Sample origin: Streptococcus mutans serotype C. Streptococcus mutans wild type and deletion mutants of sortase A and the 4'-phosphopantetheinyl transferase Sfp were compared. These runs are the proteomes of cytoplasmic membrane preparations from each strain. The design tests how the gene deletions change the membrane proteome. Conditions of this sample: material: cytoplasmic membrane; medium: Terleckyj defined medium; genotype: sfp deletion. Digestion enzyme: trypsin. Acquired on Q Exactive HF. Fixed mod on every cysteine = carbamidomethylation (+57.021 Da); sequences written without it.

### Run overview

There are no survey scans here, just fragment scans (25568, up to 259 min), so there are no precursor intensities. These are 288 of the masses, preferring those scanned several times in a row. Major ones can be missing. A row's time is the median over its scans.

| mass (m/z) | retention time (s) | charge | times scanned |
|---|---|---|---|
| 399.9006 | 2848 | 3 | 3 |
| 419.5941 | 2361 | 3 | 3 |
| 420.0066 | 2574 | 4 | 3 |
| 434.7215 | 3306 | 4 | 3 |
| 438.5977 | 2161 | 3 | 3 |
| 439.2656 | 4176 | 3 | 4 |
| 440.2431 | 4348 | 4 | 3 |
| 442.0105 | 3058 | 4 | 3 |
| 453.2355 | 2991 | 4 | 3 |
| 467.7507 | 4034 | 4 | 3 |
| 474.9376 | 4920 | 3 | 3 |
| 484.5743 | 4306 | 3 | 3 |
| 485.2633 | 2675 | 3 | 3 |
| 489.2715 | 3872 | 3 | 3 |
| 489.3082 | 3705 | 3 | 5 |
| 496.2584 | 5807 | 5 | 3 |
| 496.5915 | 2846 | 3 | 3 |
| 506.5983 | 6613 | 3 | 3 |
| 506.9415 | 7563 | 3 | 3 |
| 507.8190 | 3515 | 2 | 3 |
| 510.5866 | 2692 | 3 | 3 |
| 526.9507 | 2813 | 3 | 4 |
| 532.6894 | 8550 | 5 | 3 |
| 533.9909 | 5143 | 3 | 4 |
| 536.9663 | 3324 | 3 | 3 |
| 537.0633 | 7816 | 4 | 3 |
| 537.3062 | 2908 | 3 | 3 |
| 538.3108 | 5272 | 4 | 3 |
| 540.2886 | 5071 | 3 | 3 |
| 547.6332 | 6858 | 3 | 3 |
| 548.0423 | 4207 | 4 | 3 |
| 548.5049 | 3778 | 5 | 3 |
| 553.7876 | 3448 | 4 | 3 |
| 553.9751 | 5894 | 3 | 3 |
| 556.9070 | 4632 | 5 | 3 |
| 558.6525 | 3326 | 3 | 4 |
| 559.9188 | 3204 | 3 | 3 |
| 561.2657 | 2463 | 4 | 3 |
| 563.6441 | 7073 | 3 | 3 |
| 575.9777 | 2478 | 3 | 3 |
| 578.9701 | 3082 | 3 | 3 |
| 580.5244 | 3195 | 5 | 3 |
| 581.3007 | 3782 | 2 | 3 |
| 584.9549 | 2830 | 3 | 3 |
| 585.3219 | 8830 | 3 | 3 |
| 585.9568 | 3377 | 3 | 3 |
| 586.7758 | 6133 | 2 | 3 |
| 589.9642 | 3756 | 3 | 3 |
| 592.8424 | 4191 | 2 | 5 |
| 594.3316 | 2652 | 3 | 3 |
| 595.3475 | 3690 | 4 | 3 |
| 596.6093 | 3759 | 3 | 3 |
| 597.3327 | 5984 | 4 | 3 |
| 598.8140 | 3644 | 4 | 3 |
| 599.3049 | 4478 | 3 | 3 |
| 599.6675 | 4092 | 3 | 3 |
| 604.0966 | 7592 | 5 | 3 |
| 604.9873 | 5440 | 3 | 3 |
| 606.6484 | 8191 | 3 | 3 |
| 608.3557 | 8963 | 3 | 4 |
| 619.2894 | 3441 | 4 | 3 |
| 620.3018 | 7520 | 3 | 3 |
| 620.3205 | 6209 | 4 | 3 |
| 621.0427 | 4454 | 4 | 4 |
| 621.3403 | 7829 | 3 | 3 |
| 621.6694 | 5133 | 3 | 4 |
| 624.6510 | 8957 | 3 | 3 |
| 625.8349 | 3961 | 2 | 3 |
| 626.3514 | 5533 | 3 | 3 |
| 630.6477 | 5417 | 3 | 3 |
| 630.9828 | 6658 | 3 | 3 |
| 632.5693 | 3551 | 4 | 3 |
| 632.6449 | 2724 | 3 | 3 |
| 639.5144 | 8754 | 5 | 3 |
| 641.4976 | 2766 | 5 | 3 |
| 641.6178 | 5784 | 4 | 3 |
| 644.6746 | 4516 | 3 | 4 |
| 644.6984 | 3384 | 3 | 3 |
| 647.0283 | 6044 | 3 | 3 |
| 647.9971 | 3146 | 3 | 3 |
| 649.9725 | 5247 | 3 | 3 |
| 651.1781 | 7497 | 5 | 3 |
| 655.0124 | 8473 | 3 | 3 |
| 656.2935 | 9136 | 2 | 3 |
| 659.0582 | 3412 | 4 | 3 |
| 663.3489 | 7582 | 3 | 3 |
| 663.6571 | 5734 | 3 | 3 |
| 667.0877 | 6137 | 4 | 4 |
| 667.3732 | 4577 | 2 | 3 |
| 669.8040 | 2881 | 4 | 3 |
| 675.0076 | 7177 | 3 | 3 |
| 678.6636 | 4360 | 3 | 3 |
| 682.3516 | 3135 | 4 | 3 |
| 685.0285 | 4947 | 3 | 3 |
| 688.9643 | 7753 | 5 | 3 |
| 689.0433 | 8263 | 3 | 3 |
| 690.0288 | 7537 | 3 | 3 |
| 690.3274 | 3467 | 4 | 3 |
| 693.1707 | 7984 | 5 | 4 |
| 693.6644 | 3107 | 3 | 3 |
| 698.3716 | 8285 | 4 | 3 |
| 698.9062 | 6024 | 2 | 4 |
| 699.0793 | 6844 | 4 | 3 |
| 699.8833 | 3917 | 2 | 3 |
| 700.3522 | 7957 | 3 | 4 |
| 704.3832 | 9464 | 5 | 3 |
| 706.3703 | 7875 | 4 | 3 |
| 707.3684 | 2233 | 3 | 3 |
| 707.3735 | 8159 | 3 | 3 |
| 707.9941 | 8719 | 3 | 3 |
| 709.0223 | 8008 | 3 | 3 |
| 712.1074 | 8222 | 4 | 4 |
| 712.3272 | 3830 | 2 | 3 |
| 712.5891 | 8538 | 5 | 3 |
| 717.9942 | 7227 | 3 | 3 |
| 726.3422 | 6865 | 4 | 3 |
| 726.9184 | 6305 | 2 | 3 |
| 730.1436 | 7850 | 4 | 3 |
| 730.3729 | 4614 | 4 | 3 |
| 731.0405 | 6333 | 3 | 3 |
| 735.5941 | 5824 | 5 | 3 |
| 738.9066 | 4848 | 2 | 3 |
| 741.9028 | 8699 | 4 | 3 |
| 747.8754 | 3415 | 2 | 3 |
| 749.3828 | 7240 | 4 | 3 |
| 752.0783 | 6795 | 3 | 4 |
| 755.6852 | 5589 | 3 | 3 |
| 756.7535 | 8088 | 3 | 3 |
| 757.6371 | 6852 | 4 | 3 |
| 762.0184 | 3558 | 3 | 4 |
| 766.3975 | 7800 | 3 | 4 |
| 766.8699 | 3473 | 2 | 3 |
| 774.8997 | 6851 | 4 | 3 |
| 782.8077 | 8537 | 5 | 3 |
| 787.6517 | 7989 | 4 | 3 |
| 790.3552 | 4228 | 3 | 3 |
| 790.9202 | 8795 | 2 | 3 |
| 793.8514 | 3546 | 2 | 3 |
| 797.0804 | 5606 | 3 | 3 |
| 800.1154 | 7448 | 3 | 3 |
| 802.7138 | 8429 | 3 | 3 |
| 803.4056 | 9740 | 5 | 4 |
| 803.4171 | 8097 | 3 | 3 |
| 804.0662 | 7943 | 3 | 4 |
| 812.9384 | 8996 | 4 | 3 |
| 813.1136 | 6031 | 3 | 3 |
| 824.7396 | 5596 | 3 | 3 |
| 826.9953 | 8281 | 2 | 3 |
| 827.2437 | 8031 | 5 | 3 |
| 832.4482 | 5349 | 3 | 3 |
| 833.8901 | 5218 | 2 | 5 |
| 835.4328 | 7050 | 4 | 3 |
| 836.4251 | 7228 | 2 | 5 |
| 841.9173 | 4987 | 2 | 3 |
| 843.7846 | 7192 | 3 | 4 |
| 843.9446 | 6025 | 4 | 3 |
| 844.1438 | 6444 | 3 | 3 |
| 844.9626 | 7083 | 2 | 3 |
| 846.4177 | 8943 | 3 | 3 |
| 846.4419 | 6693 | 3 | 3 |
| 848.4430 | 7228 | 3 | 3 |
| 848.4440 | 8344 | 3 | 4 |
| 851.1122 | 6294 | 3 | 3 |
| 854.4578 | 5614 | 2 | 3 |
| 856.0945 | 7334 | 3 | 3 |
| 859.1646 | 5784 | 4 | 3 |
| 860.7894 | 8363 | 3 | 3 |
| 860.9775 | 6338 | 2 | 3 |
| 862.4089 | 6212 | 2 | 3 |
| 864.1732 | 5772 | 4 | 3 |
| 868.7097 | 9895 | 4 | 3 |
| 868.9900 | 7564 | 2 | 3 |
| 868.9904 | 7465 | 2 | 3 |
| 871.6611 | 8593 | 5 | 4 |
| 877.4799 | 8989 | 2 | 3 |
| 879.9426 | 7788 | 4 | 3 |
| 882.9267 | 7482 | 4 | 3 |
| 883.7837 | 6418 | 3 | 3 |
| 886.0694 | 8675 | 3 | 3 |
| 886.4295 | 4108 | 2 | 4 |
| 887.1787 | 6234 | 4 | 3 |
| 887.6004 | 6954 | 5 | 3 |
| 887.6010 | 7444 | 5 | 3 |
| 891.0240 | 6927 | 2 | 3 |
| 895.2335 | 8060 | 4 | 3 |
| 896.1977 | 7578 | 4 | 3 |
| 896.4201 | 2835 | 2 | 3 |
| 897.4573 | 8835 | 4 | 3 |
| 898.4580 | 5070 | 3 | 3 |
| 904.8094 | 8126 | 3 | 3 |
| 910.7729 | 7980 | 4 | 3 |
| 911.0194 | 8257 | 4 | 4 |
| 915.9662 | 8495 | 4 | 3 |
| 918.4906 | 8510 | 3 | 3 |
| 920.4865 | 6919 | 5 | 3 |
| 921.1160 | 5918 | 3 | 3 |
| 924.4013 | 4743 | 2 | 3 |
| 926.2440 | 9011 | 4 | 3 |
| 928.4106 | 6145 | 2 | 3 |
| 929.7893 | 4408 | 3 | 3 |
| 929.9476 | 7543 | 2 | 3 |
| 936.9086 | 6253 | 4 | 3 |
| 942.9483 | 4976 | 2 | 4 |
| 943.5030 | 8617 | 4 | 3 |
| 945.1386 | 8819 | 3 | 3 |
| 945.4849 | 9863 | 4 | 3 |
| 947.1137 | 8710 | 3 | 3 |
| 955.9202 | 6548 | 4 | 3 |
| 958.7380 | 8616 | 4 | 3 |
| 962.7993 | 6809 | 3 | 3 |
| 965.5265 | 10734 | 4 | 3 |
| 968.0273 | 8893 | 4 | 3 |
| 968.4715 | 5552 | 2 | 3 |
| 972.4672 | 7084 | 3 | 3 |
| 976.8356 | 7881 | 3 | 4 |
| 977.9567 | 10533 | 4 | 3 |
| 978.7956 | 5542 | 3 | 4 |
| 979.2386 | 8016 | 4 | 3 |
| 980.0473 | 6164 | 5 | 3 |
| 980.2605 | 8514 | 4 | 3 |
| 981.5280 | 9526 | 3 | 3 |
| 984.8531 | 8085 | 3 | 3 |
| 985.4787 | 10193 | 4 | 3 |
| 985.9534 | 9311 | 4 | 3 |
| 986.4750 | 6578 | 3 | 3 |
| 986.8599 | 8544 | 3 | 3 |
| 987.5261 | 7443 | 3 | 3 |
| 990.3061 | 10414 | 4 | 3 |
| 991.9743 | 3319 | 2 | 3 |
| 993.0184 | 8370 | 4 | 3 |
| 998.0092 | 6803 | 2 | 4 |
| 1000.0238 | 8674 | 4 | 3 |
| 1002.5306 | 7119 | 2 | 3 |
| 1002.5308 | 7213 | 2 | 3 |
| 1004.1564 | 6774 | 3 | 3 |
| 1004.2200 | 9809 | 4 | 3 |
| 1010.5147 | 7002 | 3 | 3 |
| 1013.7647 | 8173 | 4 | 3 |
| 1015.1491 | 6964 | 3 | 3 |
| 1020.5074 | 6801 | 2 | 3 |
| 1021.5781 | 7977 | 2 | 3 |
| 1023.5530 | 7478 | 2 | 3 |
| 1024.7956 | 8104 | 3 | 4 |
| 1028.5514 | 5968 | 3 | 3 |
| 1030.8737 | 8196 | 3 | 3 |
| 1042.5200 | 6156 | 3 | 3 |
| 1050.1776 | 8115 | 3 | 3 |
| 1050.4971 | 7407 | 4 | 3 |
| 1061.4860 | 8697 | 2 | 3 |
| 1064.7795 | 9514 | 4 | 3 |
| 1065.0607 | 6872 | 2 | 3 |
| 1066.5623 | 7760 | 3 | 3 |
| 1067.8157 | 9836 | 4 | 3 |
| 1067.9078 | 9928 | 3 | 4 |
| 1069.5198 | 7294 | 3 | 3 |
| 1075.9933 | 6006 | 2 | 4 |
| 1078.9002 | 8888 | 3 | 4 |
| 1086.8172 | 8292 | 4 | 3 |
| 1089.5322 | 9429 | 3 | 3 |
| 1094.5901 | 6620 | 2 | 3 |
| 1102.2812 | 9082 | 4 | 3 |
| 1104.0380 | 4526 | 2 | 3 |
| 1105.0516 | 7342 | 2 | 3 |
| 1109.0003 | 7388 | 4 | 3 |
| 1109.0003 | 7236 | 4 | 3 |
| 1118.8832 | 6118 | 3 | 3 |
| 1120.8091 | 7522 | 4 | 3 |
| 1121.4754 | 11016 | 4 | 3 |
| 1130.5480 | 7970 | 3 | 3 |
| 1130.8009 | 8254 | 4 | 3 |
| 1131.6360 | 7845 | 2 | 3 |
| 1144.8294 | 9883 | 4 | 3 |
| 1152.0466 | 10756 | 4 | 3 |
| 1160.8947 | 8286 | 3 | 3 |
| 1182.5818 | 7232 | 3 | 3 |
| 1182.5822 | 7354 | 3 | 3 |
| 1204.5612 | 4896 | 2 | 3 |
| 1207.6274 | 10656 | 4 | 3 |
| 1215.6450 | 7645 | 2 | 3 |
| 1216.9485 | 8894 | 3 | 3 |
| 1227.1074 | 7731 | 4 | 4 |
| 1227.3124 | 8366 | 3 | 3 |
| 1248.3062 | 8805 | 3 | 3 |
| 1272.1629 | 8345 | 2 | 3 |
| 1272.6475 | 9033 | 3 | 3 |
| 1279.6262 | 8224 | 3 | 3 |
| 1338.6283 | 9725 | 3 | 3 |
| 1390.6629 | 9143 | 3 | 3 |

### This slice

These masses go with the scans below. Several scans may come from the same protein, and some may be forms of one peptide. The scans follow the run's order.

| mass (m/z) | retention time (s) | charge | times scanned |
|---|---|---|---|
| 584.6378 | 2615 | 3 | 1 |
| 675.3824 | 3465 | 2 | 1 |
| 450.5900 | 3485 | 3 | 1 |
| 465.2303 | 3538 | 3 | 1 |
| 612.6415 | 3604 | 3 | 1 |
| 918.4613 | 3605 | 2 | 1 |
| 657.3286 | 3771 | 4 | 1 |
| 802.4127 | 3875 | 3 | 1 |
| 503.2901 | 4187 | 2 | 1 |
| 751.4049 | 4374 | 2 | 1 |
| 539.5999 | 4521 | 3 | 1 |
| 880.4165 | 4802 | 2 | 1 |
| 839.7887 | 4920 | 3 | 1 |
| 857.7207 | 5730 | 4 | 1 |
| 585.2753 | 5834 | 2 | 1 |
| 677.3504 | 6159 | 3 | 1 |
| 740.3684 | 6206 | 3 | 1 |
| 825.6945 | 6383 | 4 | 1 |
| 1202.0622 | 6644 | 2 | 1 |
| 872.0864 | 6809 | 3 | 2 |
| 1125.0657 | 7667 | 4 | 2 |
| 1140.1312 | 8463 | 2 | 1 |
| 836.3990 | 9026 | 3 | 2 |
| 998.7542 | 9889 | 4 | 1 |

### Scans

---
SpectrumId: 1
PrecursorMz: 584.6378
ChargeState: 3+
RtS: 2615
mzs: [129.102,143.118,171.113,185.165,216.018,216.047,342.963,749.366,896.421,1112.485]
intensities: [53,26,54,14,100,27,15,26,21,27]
Fragment ions: 129.102 [y1-H2O], 143.118 [a2], 171.113 [b2], 749.366 [y7], 896.421 [y8], 1112.485 [y10]
Ranked matches: {"VAIVEKSEFGGTCLNK": "90%"}

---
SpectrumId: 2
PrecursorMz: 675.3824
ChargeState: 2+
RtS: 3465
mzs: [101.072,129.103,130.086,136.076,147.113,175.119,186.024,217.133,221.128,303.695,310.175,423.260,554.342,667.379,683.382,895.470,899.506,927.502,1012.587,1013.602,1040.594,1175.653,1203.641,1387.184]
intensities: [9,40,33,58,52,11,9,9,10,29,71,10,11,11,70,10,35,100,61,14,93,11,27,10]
Fragment ions: 129.103 [y1-H2O], 130.086 [y1-NH3], 136.076 [imm. Y], 147.113 [y1], 310.175 [y2], 423.260 [y3], 554.342 [b5], 667.379 [y5], 683.382 [b6], 899.506 [a8], 927.502 [b8], 1012.587 [a9], 1040.594 [b9], 1175.653 [y10-H2O], 1203.641 [b10]
Ranked matches: {"RLGINEPFLYK": "99%"}

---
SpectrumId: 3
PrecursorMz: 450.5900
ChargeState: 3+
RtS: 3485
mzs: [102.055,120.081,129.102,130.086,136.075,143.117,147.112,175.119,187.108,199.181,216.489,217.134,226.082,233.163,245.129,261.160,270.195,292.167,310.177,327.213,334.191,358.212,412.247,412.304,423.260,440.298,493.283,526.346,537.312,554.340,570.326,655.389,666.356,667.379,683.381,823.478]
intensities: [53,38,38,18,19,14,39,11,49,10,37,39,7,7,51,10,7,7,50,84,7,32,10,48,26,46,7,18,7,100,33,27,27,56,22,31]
The same neutral mass as scan 2, in a different charge state and at about the same time. The peaks in common include scan 2's b5, b6, y1, y2, y3 and y5.
Fragment ions: 102.055 [imm. E], 120.081 [imm. F], 129.102 [y1-H2O], 130.086 [y1-NH3], 136.075 [imm. Y], 147.112 [y1], 217.134 [int PF-CO], 233.163 [int FL-CO], 245.129 [int PF], 261.160 [int FL], 270.195 [b2], 292.167 [y2-H2O], 310.177 [y2], 327.213 [b3], 334.191 [y5++], 358.212 [int PFL], 412.304 [a4], 423.260 [y3], 440.298 [b4], 526.346 [a5], 537.312 [b5-NH3], 554.340 [b5], 570.326 [y4], 655.389 [a6], 666.356 [b6-NH3], 667.379 [y5], 683.381 [b6]
Ranked matches: {"RLGINEPFLYK": "99%"}

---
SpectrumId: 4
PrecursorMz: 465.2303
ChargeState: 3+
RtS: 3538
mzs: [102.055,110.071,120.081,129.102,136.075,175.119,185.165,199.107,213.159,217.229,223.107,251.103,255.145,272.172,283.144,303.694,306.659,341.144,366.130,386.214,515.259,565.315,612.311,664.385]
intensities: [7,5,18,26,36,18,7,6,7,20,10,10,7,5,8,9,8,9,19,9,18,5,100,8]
Fragment ions: 102.055 [imm. E], 120.081 [imm. F], 136.075 [imm. Y], 175.119 [y1], 185.165 [int VI-CO], 213.159 [int VI], 255.145 [y2-NH3], 272.172 [y2], 283.144 [a2], 306.659 [y5++], 341.144 [int PEN], 386.214 [y3], 515.259 [y4], 612.311 [y5]
Ranked matches: {"YFDGSVIPENPR": "90%"}

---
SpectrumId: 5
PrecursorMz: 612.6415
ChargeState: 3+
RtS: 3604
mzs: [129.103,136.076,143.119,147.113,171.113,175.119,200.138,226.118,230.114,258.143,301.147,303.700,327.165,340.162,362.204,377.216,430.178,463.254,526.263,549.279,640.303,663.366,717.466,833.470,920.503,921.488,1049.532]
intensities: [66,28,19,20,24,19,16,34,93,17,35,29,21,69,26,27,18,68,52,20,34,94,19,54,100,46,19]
Fragment ions: 129.103 [y1-H2O], 143.119 [int GL-CO], 147.113 [y1], 171.113 [int GL], 226.118 [int PQ], 230.114 [b2], 258.143 [y2-NH3], 301.147 [b3], 340.162 [int PQN], 362.204 [y3], 463.254 [y4], 526.263 [b5], 640.303 [b6], 663.366 [y6], 833.470 [y8], 920.503 [y9], 1049.532 [y10]
Ranked matches: {"TQAPQNFESGLSLTSQK": "99%"}

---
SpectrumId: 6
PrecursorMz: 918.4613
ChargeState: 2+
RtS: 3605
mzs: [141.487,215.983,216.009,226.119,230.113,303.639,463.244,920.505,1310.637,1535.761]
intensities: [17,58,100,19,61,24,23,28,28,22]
The same neutral mass as scan 5, at another charge and at about the same time. Recurring here: that scan's b2, y4 and y9.
Fragment ions: 226.119 [int PQ], 230.113 [b2], 463.244 [y4], 920.505 [y9], 1310.637 [y12], 1535.761 [y14]
Ranked matches: {"TQAPQNFESGLSLTSQK": "90%"}

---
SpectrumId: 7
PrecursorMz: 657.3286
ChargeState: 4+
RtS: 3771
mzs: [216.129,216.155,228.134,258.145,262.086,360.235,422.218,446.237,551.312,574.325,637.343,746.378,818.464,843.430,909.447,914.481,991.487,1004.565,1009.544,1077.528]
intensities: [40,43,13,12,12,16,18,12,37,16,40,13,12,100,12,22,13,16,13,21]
Fragment ions: 258.145 [int ISG], 360.235 [y3], 422.218 [y8++], 574.325 [y5], 746.378 [y7], 843.430 [y8], 1077.528 [y10]
Ranked matches: {"IKVDDYQETSISGIYAPGDVN(deam)GRK": "90%"}

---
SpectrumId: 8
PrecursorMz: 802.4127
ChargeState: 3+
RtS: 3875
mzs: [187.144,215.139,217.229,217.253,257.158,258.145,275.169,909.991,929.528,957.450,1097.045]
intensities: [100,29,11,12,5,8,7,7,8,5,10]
Fragment ions: no assignments
Ranked matches: none found

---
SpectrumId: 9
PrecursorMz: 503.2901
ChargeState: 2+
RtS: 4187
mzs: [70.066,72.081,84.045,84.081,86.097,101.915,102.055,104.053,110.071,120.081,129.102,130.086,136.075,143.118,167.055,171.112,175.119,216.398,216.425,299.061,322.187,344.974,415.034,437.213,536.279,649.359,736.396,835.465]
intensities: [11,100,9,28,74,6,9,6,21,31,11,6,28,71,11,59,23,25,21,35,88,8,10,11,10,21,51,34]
Fragment ions: 72.081 [imm. V], 86.097 [imm. L/I], 120.081 [imm. F], 143.118 [a2], 171.112 [b2], 175.119 [y1], 322.187 [y2], 437.213 [y3], 536.279 [y4], 649.359 [y5], 736.396 [y6], 835.465 [y7]
Ranked matches: {"AVVSLVDFR": "99%"}

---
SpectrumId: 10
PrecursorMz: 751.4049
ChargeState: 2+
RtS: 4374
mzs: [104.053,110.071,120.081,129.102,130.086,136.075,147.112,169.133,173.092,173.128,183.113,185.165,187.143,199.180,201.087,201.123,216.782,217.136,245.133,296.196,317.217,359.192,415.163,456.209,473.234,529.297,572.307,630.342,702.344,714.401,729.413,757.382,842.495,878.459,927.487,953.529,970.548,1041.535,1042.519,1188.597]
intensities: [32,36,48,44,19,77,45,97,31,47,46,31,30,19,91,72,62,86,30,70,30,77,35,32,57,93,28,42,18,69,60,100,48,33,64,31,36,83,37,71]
Fragment ions: 120.081 [imm. F], 129.102 [y1-H2O], 130.086 [y1-NH3], 147.112 [y1], 173.128 [a2], 183.113 [b2-H2O], 201.123 [b2], 296.196 [b3-H2O], 359.192 [y3], 456.209 [y4-NH3], 473.234 [y4], 572.307 [y5], 757.382 [y7], 927.487 [y9], 1041.535 [y10], 1188.597 [y11]
Ranked matches: {"VTIFNGLGQVNPDK": "99%"}

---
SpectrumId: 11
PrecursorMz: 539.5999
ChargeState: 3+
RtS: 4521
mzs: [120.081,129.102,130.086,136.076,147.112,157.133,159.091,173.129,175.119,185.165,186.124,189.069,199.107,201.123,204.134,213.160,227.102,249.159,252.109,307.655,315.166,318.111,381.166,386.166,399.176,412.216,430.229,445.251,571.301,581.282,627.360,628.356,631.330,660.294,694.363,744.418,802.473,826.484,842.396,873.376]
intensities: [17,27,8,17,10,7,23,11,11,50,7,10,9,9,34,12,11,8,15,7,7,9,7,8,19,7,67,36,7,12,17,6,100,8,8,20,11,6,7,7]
Fragment ions: 159.091 [imm. W], 175.119 [y1], 189.069 [b2], 307.655 [y5-NH3++], 318.111 [b3], 386.166 [int AAEN], 445.251 [y4], 631.330 [y5], 744.418 [y6], 873.376 [b9]
Ranked matches: {"MGEVAAENAIWGNVR": "90%"}

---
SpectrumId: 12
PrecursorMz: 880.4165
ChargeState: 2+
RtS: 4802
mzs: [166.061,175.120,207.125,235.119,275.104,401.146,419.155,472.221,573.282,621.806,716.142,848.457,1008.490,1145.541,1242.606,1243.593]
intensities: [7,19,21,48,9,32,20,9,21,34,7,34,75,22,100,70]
Fragment ions: 175.120 [y1], 207.125 [int PH-CO], 235.119 [int PH], 275.104 [b2], 401.146 [b4-H2O], 419.155 [b4], 573.282 [y10++], 621.806 [y11++], 848.457 [y8], 1008.490 [y9], 1145.541 [y10], 1242.606 [y11]
Ranked matches: {"(pyro)-QYGSVPHCGFGLGLER": "90%"}

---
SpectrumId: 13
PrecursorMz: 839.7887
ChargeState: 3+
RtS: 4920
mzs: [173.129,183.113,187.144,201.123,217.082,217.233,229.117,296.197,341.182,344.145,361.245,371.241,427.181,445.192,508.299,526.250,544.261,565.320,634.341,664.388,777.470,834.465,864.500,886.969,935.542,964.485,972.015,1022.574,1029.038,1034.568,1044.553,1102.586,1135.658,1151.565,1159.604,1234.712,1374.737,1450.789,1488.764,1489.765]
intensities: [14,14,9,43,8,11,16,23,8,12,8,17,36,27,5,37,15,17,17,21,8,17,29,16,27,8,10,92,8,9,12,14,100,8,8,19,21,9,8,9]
Against scan 10, the neutral mass is about 1015.55 Da heavier. The peaks in common include scan 10's b2. Moved by the same mass: that scan's y3 to 1374.737 (y13 here), y4 to 1488.764 (y14 here).
Fragment ions: 173.129 [a2], 183.113 [b2-H2O], 201.123 [b2], 296.197 [b3-H2O], 341.182 [int PDK], 361.245 [y3], 634.341 [y6], 834.465 [y8], 886.969 [y17++], 972.015 [y19++], 1029.038 [y20++], 1034.568 [y10], 1102.586 [y21++], 1374.737 [y13], 1488.764 [y14], 1489.765 [y14 13C]
Ranked matches: {"VTIFNGLGQVNPDKTVTVGSETIK": "90%"}
Another precursor seems to contribute: DIDTVISASIVGHPVR, 2+, precursor 839.96. Ions: 229.117 [b2], 344.145 [b3], 371.241 [y3], 445.192 [b4], 508.299 [y4], 544.261 [b5], 565.320 [y5], 664.388 [y6], 777.470 [y7], 864.500 [y8], 935.542 [y9], 1022.574 [y10], 1135.658 [y11], 1450.789 [y14]

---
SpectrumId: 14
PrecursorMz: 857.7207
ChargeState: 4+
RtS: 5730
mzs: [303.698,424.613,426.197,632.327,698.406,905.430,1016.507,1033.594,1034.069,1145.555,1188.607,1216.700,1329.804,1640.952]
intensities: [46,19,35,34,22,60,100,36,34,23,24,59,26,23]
Fragment ions: 632.327 [b12++], 1033.594 [y19++], 1216.700 [y11], 1329.804 [y12], 1640.952 [y15]
Ranked matches: {"SKDHAIEPSANLVPVNDPTLLWINSGVATLKK": "60%"}

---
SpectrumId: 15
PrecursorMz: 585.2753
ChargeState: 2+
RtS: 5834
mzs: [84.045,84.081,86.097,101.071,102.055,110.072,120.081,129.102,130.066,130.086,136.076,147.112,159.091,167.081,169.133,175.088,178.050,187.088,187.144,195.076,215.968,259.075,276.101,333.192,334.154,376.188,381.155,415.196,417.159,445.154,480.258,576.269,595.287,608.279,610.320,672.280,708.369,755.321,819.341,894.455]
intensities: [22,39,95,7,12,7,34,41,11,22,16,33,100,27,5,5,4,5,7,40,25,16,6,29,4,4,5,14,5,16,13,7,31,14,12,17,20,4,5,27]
Fragment ions: 84.045 [imm. Q-NH3], 84.081 [imm. K-NH3], 86.097 [imm. L/I], 101.071 [a1], 120.081 [imm. F], 129.102 [y1-H2O], 130.086 [y1-NH3], 147.112 [y1], 159.091 [imm. W], 259.075 [b2-NH3], 276.101 [b2], 333.192 [y2], 334.154 [int FW], 376.188 [int LDF], 415.196 [int WLD], 445.154 [b3-NH3], 480.258 [y3], 576.269 [p-H2O++], 595.287 [y4], 672.280 [b5-H2O], 708.369 [y5], 819.341 [b6-H2O], 894.455 [y6]
Ranked matches: {"QM(ox)WLDFWK": "99%"}

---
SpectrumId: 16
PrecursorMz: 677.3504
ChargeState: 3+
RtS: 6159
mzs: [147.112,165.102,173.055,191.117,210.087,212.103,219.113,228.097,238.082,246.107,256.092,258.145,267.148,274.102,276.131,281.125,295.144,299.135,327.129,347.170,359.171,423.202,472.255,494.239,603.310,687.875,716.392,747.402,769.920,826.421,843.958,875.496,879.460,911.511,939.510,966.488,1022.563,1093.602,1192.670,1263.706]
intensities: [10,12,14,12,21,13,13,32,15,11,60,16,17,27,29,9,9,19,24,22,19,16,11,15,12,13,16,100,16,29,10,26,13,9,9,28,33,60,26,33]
Fragment ions: 147.112 [y1], 173.055 [b2], 191.117 [int AF-CO], 212.103 [int PN], 219.113 [int AF], 246.107 [a3], 256.092 [b3-H2O], 258.145 [y2-H2O], 267.148 [int FF-CO], 274.102 [b3], 295.144 [int FF], 327.129 [b4-H2O], 347.170 [int FQA], 359.171 [int PNF], 423.202 [int FFQ], 472.255 [int PNFI], 494.239 [int AFFQ], 687.875 [y12-NH3++], 747.402 [y6], 769.920 [y13++], 875.496 [y7], 1022.563 [y8], 1093.602 [y9], 1192.670 [y10], 1263.706 [y11]
Ranked matches: {"DGTAFFQAVAFKPNFIEK": "99%"}

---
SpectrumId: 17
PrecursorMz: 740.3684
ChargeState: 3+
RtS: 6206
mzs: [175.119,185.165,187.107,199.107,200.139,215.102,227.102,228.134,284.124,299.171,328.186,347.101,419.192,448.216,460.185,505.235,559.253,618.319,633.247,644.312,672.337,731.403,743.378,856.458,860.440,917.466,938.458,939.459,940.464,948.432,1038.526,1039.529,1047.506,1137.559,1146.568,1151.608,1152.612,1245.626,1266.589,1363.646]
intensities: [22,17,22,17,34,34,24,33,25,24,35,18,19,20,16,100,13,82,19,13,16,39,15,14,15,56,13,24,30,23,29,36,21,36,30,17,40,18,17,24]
Fragment ions: 175.119 [y1], 185.165 [a2], 199.107 [int PE-CO], 227.102 [int PE], 228.134 [int IGG], 284.124 [int PEG], 347.101 [int CAD], 448.216 [y4], 460.185 [int LCAD], 505.235 [y5], 559.253 [b5], 618.319 [y6], 633.247 [int PEGYGE], 672.337 [b6], 731.403 [y7], 856.458 [b8], 860.440 [y8], 917.466 [y9], 1137.559 [y11], 1266.589 [y12], 1363.646 [y13]
Ranked matches: {"VLCADLLAPEGYGEIIGGSER": "99%"}

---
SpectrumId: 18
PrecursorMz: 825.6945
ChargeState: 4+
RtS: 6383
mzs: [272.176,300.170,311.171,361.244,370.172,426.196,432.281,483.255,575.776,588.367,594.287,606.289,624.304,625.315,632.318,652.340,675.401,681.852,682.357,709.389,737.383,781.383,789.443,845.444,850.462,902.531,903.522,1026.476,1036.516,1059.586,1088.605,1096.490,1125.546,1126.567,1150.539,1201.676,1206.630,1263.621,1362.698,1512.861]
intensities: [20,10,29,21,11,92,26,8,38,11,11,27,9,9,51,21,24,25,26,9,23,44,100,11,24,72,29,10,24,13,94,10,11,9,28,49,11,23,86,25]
Fragment ions: 272.176 [int LW-CO], 300.170 [int LW], 311.171 [int PVN], 361.244 [y3], 370.172 [int PSAN], 426.196 [int PVND], 432.281 [y4], 483.255 [int PSANL], 575.776 [b11++], 588.367 [y6], 632.318 [b12++], 652.340 [b6], 675.401 [y7], 681.852 [b13++], 682.357 [b13++ 13C], 781.383 [b7], 789.443 [y8], 902.531 [y9], 1088.605 [y10], 1150.539 [b11], 1201.676 [y11], 1263.621 [b12], 1362.698 [b13], 1512.861 [y14]
Ranked matches: {"SKDHAIEPSANLVPVNDPTLLWINSGVATLK": "99%"}

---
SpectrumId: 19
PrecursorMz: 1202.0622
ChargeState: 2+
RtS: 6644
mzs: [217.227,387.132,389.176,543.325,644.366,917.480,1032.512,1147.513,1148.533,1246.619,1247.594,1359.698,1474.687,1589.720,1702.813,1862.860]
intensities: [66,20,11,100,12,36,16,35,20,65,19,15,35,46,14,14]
Fragment ions: 387.132 [int PEC], 543.325 [y5], 644.366 [y6], 917.480 [y8], 1032.512 [y9], 1246.619 [y11], 1359.698 [y12], 1589.720 [y14], 1702.813 [y15], 1862.860 [y16]
Ranked matches: {"SLNPECLDDIVDDSWTPAVTR": "90%"}

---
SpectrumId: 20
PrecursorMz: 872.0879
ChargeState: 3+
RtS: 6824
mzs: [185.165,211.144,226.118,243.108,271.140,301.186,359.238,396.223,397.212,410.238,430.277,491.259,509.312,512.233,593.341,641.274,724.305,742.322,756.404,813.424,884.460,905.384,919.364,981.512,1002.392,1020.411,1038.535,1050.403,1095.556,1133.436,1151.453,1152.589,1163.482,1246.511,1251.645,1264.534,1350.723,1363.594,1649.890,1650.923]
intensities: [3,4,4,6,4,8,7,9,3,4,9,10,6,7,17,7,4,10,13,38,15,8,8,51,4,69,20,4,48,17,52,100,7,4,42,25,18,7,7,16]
Fragment ions: 211.144 [int PL], 226.118 [int GPA], 271.140 [int VGGG], 359.238 [y3], 430.277 [y4], 491.259 [y9++], 512.233 [int PLADD], 593.341 [y5], 641.274 [int PLADDE], 724.305 [b7-H2O], 742.322 [b7], 756.404 [y6], 813.424 [y7], 884.460 [y8], 905.384 [b8], 981.512 [y9], 1002.392 [b9-H2O], 1020.411 [b9], 1038.535 [y10], 1095.556 [y11], 1133.436 [b10-H2O], 1151.453 [b10], 1152.589 [y12], 1246.511 [b11-H2O], 1251.645 [y13], 1264.534 [b11], 1350.723 [y14], 1363.594 [b12]
Ranked matches: {"TPLADDEYDMIVVGGGPAGYYAAIR": "99%"}

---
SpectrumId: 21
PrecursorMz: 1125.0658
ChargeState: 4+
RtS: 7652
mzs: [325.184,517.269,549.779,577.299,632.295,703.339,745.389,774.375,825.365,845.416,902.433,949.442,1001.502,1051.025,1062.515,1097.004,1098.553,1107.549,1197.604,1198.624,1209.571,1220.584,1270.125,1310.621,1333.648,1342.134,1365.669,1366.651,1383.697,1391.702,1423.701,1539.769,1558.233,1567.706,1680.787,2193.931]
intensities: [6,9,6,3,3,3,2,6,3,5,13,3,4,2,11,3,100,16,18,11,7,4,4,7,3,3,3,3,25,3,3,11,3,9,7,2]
Fragment ions: no assignments
Ranked matches: not identified

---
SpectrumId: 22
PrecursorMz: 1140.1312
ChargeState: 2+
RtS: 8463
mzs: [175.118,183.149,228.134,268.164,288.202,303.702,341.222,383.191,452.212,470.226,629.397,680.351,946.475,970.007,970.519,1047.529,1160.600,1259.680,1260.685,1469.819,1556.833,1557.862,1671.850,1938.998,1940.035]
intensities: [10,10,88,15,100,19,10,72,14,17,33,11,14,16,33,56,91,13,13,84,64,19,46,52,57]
Fragment ions: 175.118 [y1], 228.134 [b2], 268.164 [int IPG], 288.202 [y2], 341.222 [b3], 383.191 [int PGID], 470.226 [int PGIDS], 629.397 [y5], 946.475 [y8], 970.007 [y18++], 1047.529 [y9], 1160.600 [y10], 1259.680 [y11], 1260.685 [y11 13C], 1469.819 [y13], 1556.833 [y14]
Ranked matches: {"INIPGIDSPLVLTSDDILDLR": "99%"}

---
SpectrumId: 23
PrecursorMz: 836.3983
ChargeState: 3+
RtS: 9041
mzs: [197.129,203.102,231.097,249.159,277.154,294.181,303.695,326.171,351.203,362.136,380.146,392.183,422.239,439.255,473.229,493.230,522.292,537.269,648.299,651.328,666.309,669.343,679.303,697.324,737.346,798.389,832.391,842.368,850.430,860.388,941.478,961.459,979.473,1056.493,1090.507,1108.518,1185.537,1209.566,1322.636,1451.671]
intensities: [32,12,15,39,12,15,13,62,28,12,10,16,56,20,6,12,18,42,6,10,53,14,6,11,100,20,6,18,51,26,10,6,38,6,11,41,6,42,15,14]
Fragment ions: 197.129 [int PV], 203.102 [int TE-CO], 231.097 [int TE], 249.159 [a2], 277.154 [b2], 294.181 [y2], 326.171 [int PVE], 351.203 [y3], 362.136 [int YDT-H2O], 380.146 [int YDT], 392.183 [b3], 422.239 [y4], 439.255 [int PVEL], 493.230 [b4], 537.269 [y5], 648.299 [y6-H2O], 666.309 [y6], 669.343 [int PVELTE], 737.346 [y7], 832.391 [a7], 842.368 [b7-H2O], 850.430 [y8], 860.388 [b7], 961.459 [y9-H2O], 979.473 [y9], 1056.493 [b9], 1090.507 [y10-H2O], 1108.518 [y10], 1185.537 [b10], 1209.566 [y11], 1322.636 [y12], 1451.671 [y13]
Ranked matches: {"LYDTYGFPVELTEELAEDAGFK": "99%"}

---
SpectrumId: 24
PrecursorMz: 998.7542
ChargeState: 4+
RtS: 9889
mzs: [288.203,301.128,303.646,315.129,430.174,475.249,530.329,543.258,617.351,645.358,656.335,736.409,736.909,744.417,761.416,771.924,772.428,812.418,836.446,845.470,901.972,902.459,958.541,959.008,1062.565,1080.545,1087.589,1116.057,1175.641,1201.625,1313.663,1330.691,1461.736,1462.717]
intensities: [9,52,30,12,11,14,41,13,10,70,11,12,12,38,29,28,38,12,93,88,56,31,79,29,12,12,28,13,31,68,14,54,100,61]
Fragment ions: 288.203 [y2], 301.128 [b2], 315.129 [int NEA], 430.174 [b3], 475.249 [b8++], 530.329 [y4], 543.258 [b4], 645.358 [y5], 656.335 [b5], 736.409 [b14++], 736.909 [b14++ 13C], 744.417 [y6], 771.924 [b15++], 772.428 [b15++ 13C], 812.418 [b7], 836.446 [b16++], 845.470 [y7], 901.972 [b17++], 958.541 [y8], 1062.565 [b9], 1087.589 [y9], 1175.641 [b10], 1201.625 [y10], 1313.663 [y11-NH3], 1330.691 [y11], 1461.736 [y12]
Ranked matches: {"YHEILGVHIIGPAAAEMINEASTIMENELTVDELLR": "99%"}

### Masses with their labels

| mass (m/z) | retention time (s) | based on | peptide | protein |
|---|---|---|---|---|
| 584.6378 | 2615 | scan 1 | VAIVEKSEFGGTCLNK | adhD |
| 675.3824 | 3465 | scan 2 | RLGINEPFLYK | alaS |
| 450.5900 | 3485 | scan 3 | RLGINEPFLYK | alaS |
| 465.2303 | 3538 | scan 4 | YFDGSVIPENPR | alaS |
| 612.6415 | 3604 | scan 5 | TQAPQNFESGLSLTSQK | Uncharacterized protein (Q8DUU9) |
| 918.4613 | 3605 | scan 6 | TQAPQNFESGLSLTSQK | Uncharacterized protein (Q8DUU9) |
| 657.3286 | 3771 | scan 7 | IKVDDYQETSISGIYAPGDVN(deam)GRK | adhD |
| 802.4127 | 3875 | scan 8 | unknown | - |
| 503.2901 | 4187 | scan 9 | AVVSLVDFR | engB |
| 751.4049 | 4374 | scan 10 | VTIFNGLGQVNPDK | adhD |
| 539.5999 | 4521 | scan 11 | MGEVAAENAIWGNVR | adhD |
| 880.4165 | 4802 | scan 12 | (pyro)-QYGSVPHCGFGLGLER | asnS |
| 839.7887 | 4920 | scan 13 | VTIFNGLGQVNPDKTVTVGSETIK | adhD |
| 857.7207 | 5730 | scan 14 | SKDHAIEPSANLVPVNDPTLLWINSGVATLKK (uncertain) | alaS, if the peptide is right |
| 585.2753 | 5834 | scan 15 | QM(ox)WLDFWK | alaS |
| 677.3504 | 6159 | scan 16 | DGTAFFQAVAFKPNFIEK | asnS |
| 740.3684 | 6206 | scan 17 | VLCADLLAPEGYGEIIGGSER | asnS |
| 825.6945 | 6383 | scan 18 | SKDHAIEPSANLVPVNDPTLLWINSGVATLK | alaS |
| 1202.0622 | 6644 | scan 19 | SLNPECLDDIVDDSWTPAVTR | DinB-like domain-containing protein (Q8DSY9) |
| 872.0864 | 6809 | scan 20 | TPLADDEYDMIVVGGGPAGYYAAIR | adhD |
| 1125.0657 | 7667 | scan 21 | unknown | - |
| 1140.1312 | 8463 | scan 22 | INIPGIDSPLVLTSDDILDLR | adhD |
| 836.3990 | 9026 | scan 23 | LYDTYGFPVELTEELAEDAGFK | alaS |
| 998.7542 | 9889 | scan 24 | YHEILGVHIIGPAAAEMINEASTIMENELTVDELLR | adhD |

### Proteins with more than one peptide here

- Scans 1, 7, 10, 11, 13, 20, 22 and 24: 8 peptides of Dihydrolipoyl dehydrogenase (adhD, Q8DWD4). These scans cover residues 118-142, 150-165, 229-252, 267-287, 404-427, 436-450 and 515-550 of its 581 residues.
- Scans 2, 3, 4, 15, 18 and 23: 5 peptides of Alanine--tRNA ligase (alaS, Q8CWY0). These scans cover residues 11-49, 51-62, 319-329 and 397-418 of its 872 residues. Scan 14 may belong here too.
- Scans 12, 16 and 17: 3 peptides of Asparagine--tRNA ligase (asnS, Q8DTM2). These scans cover residues 41-58, 358-378 and 407-422 of its 448 residues.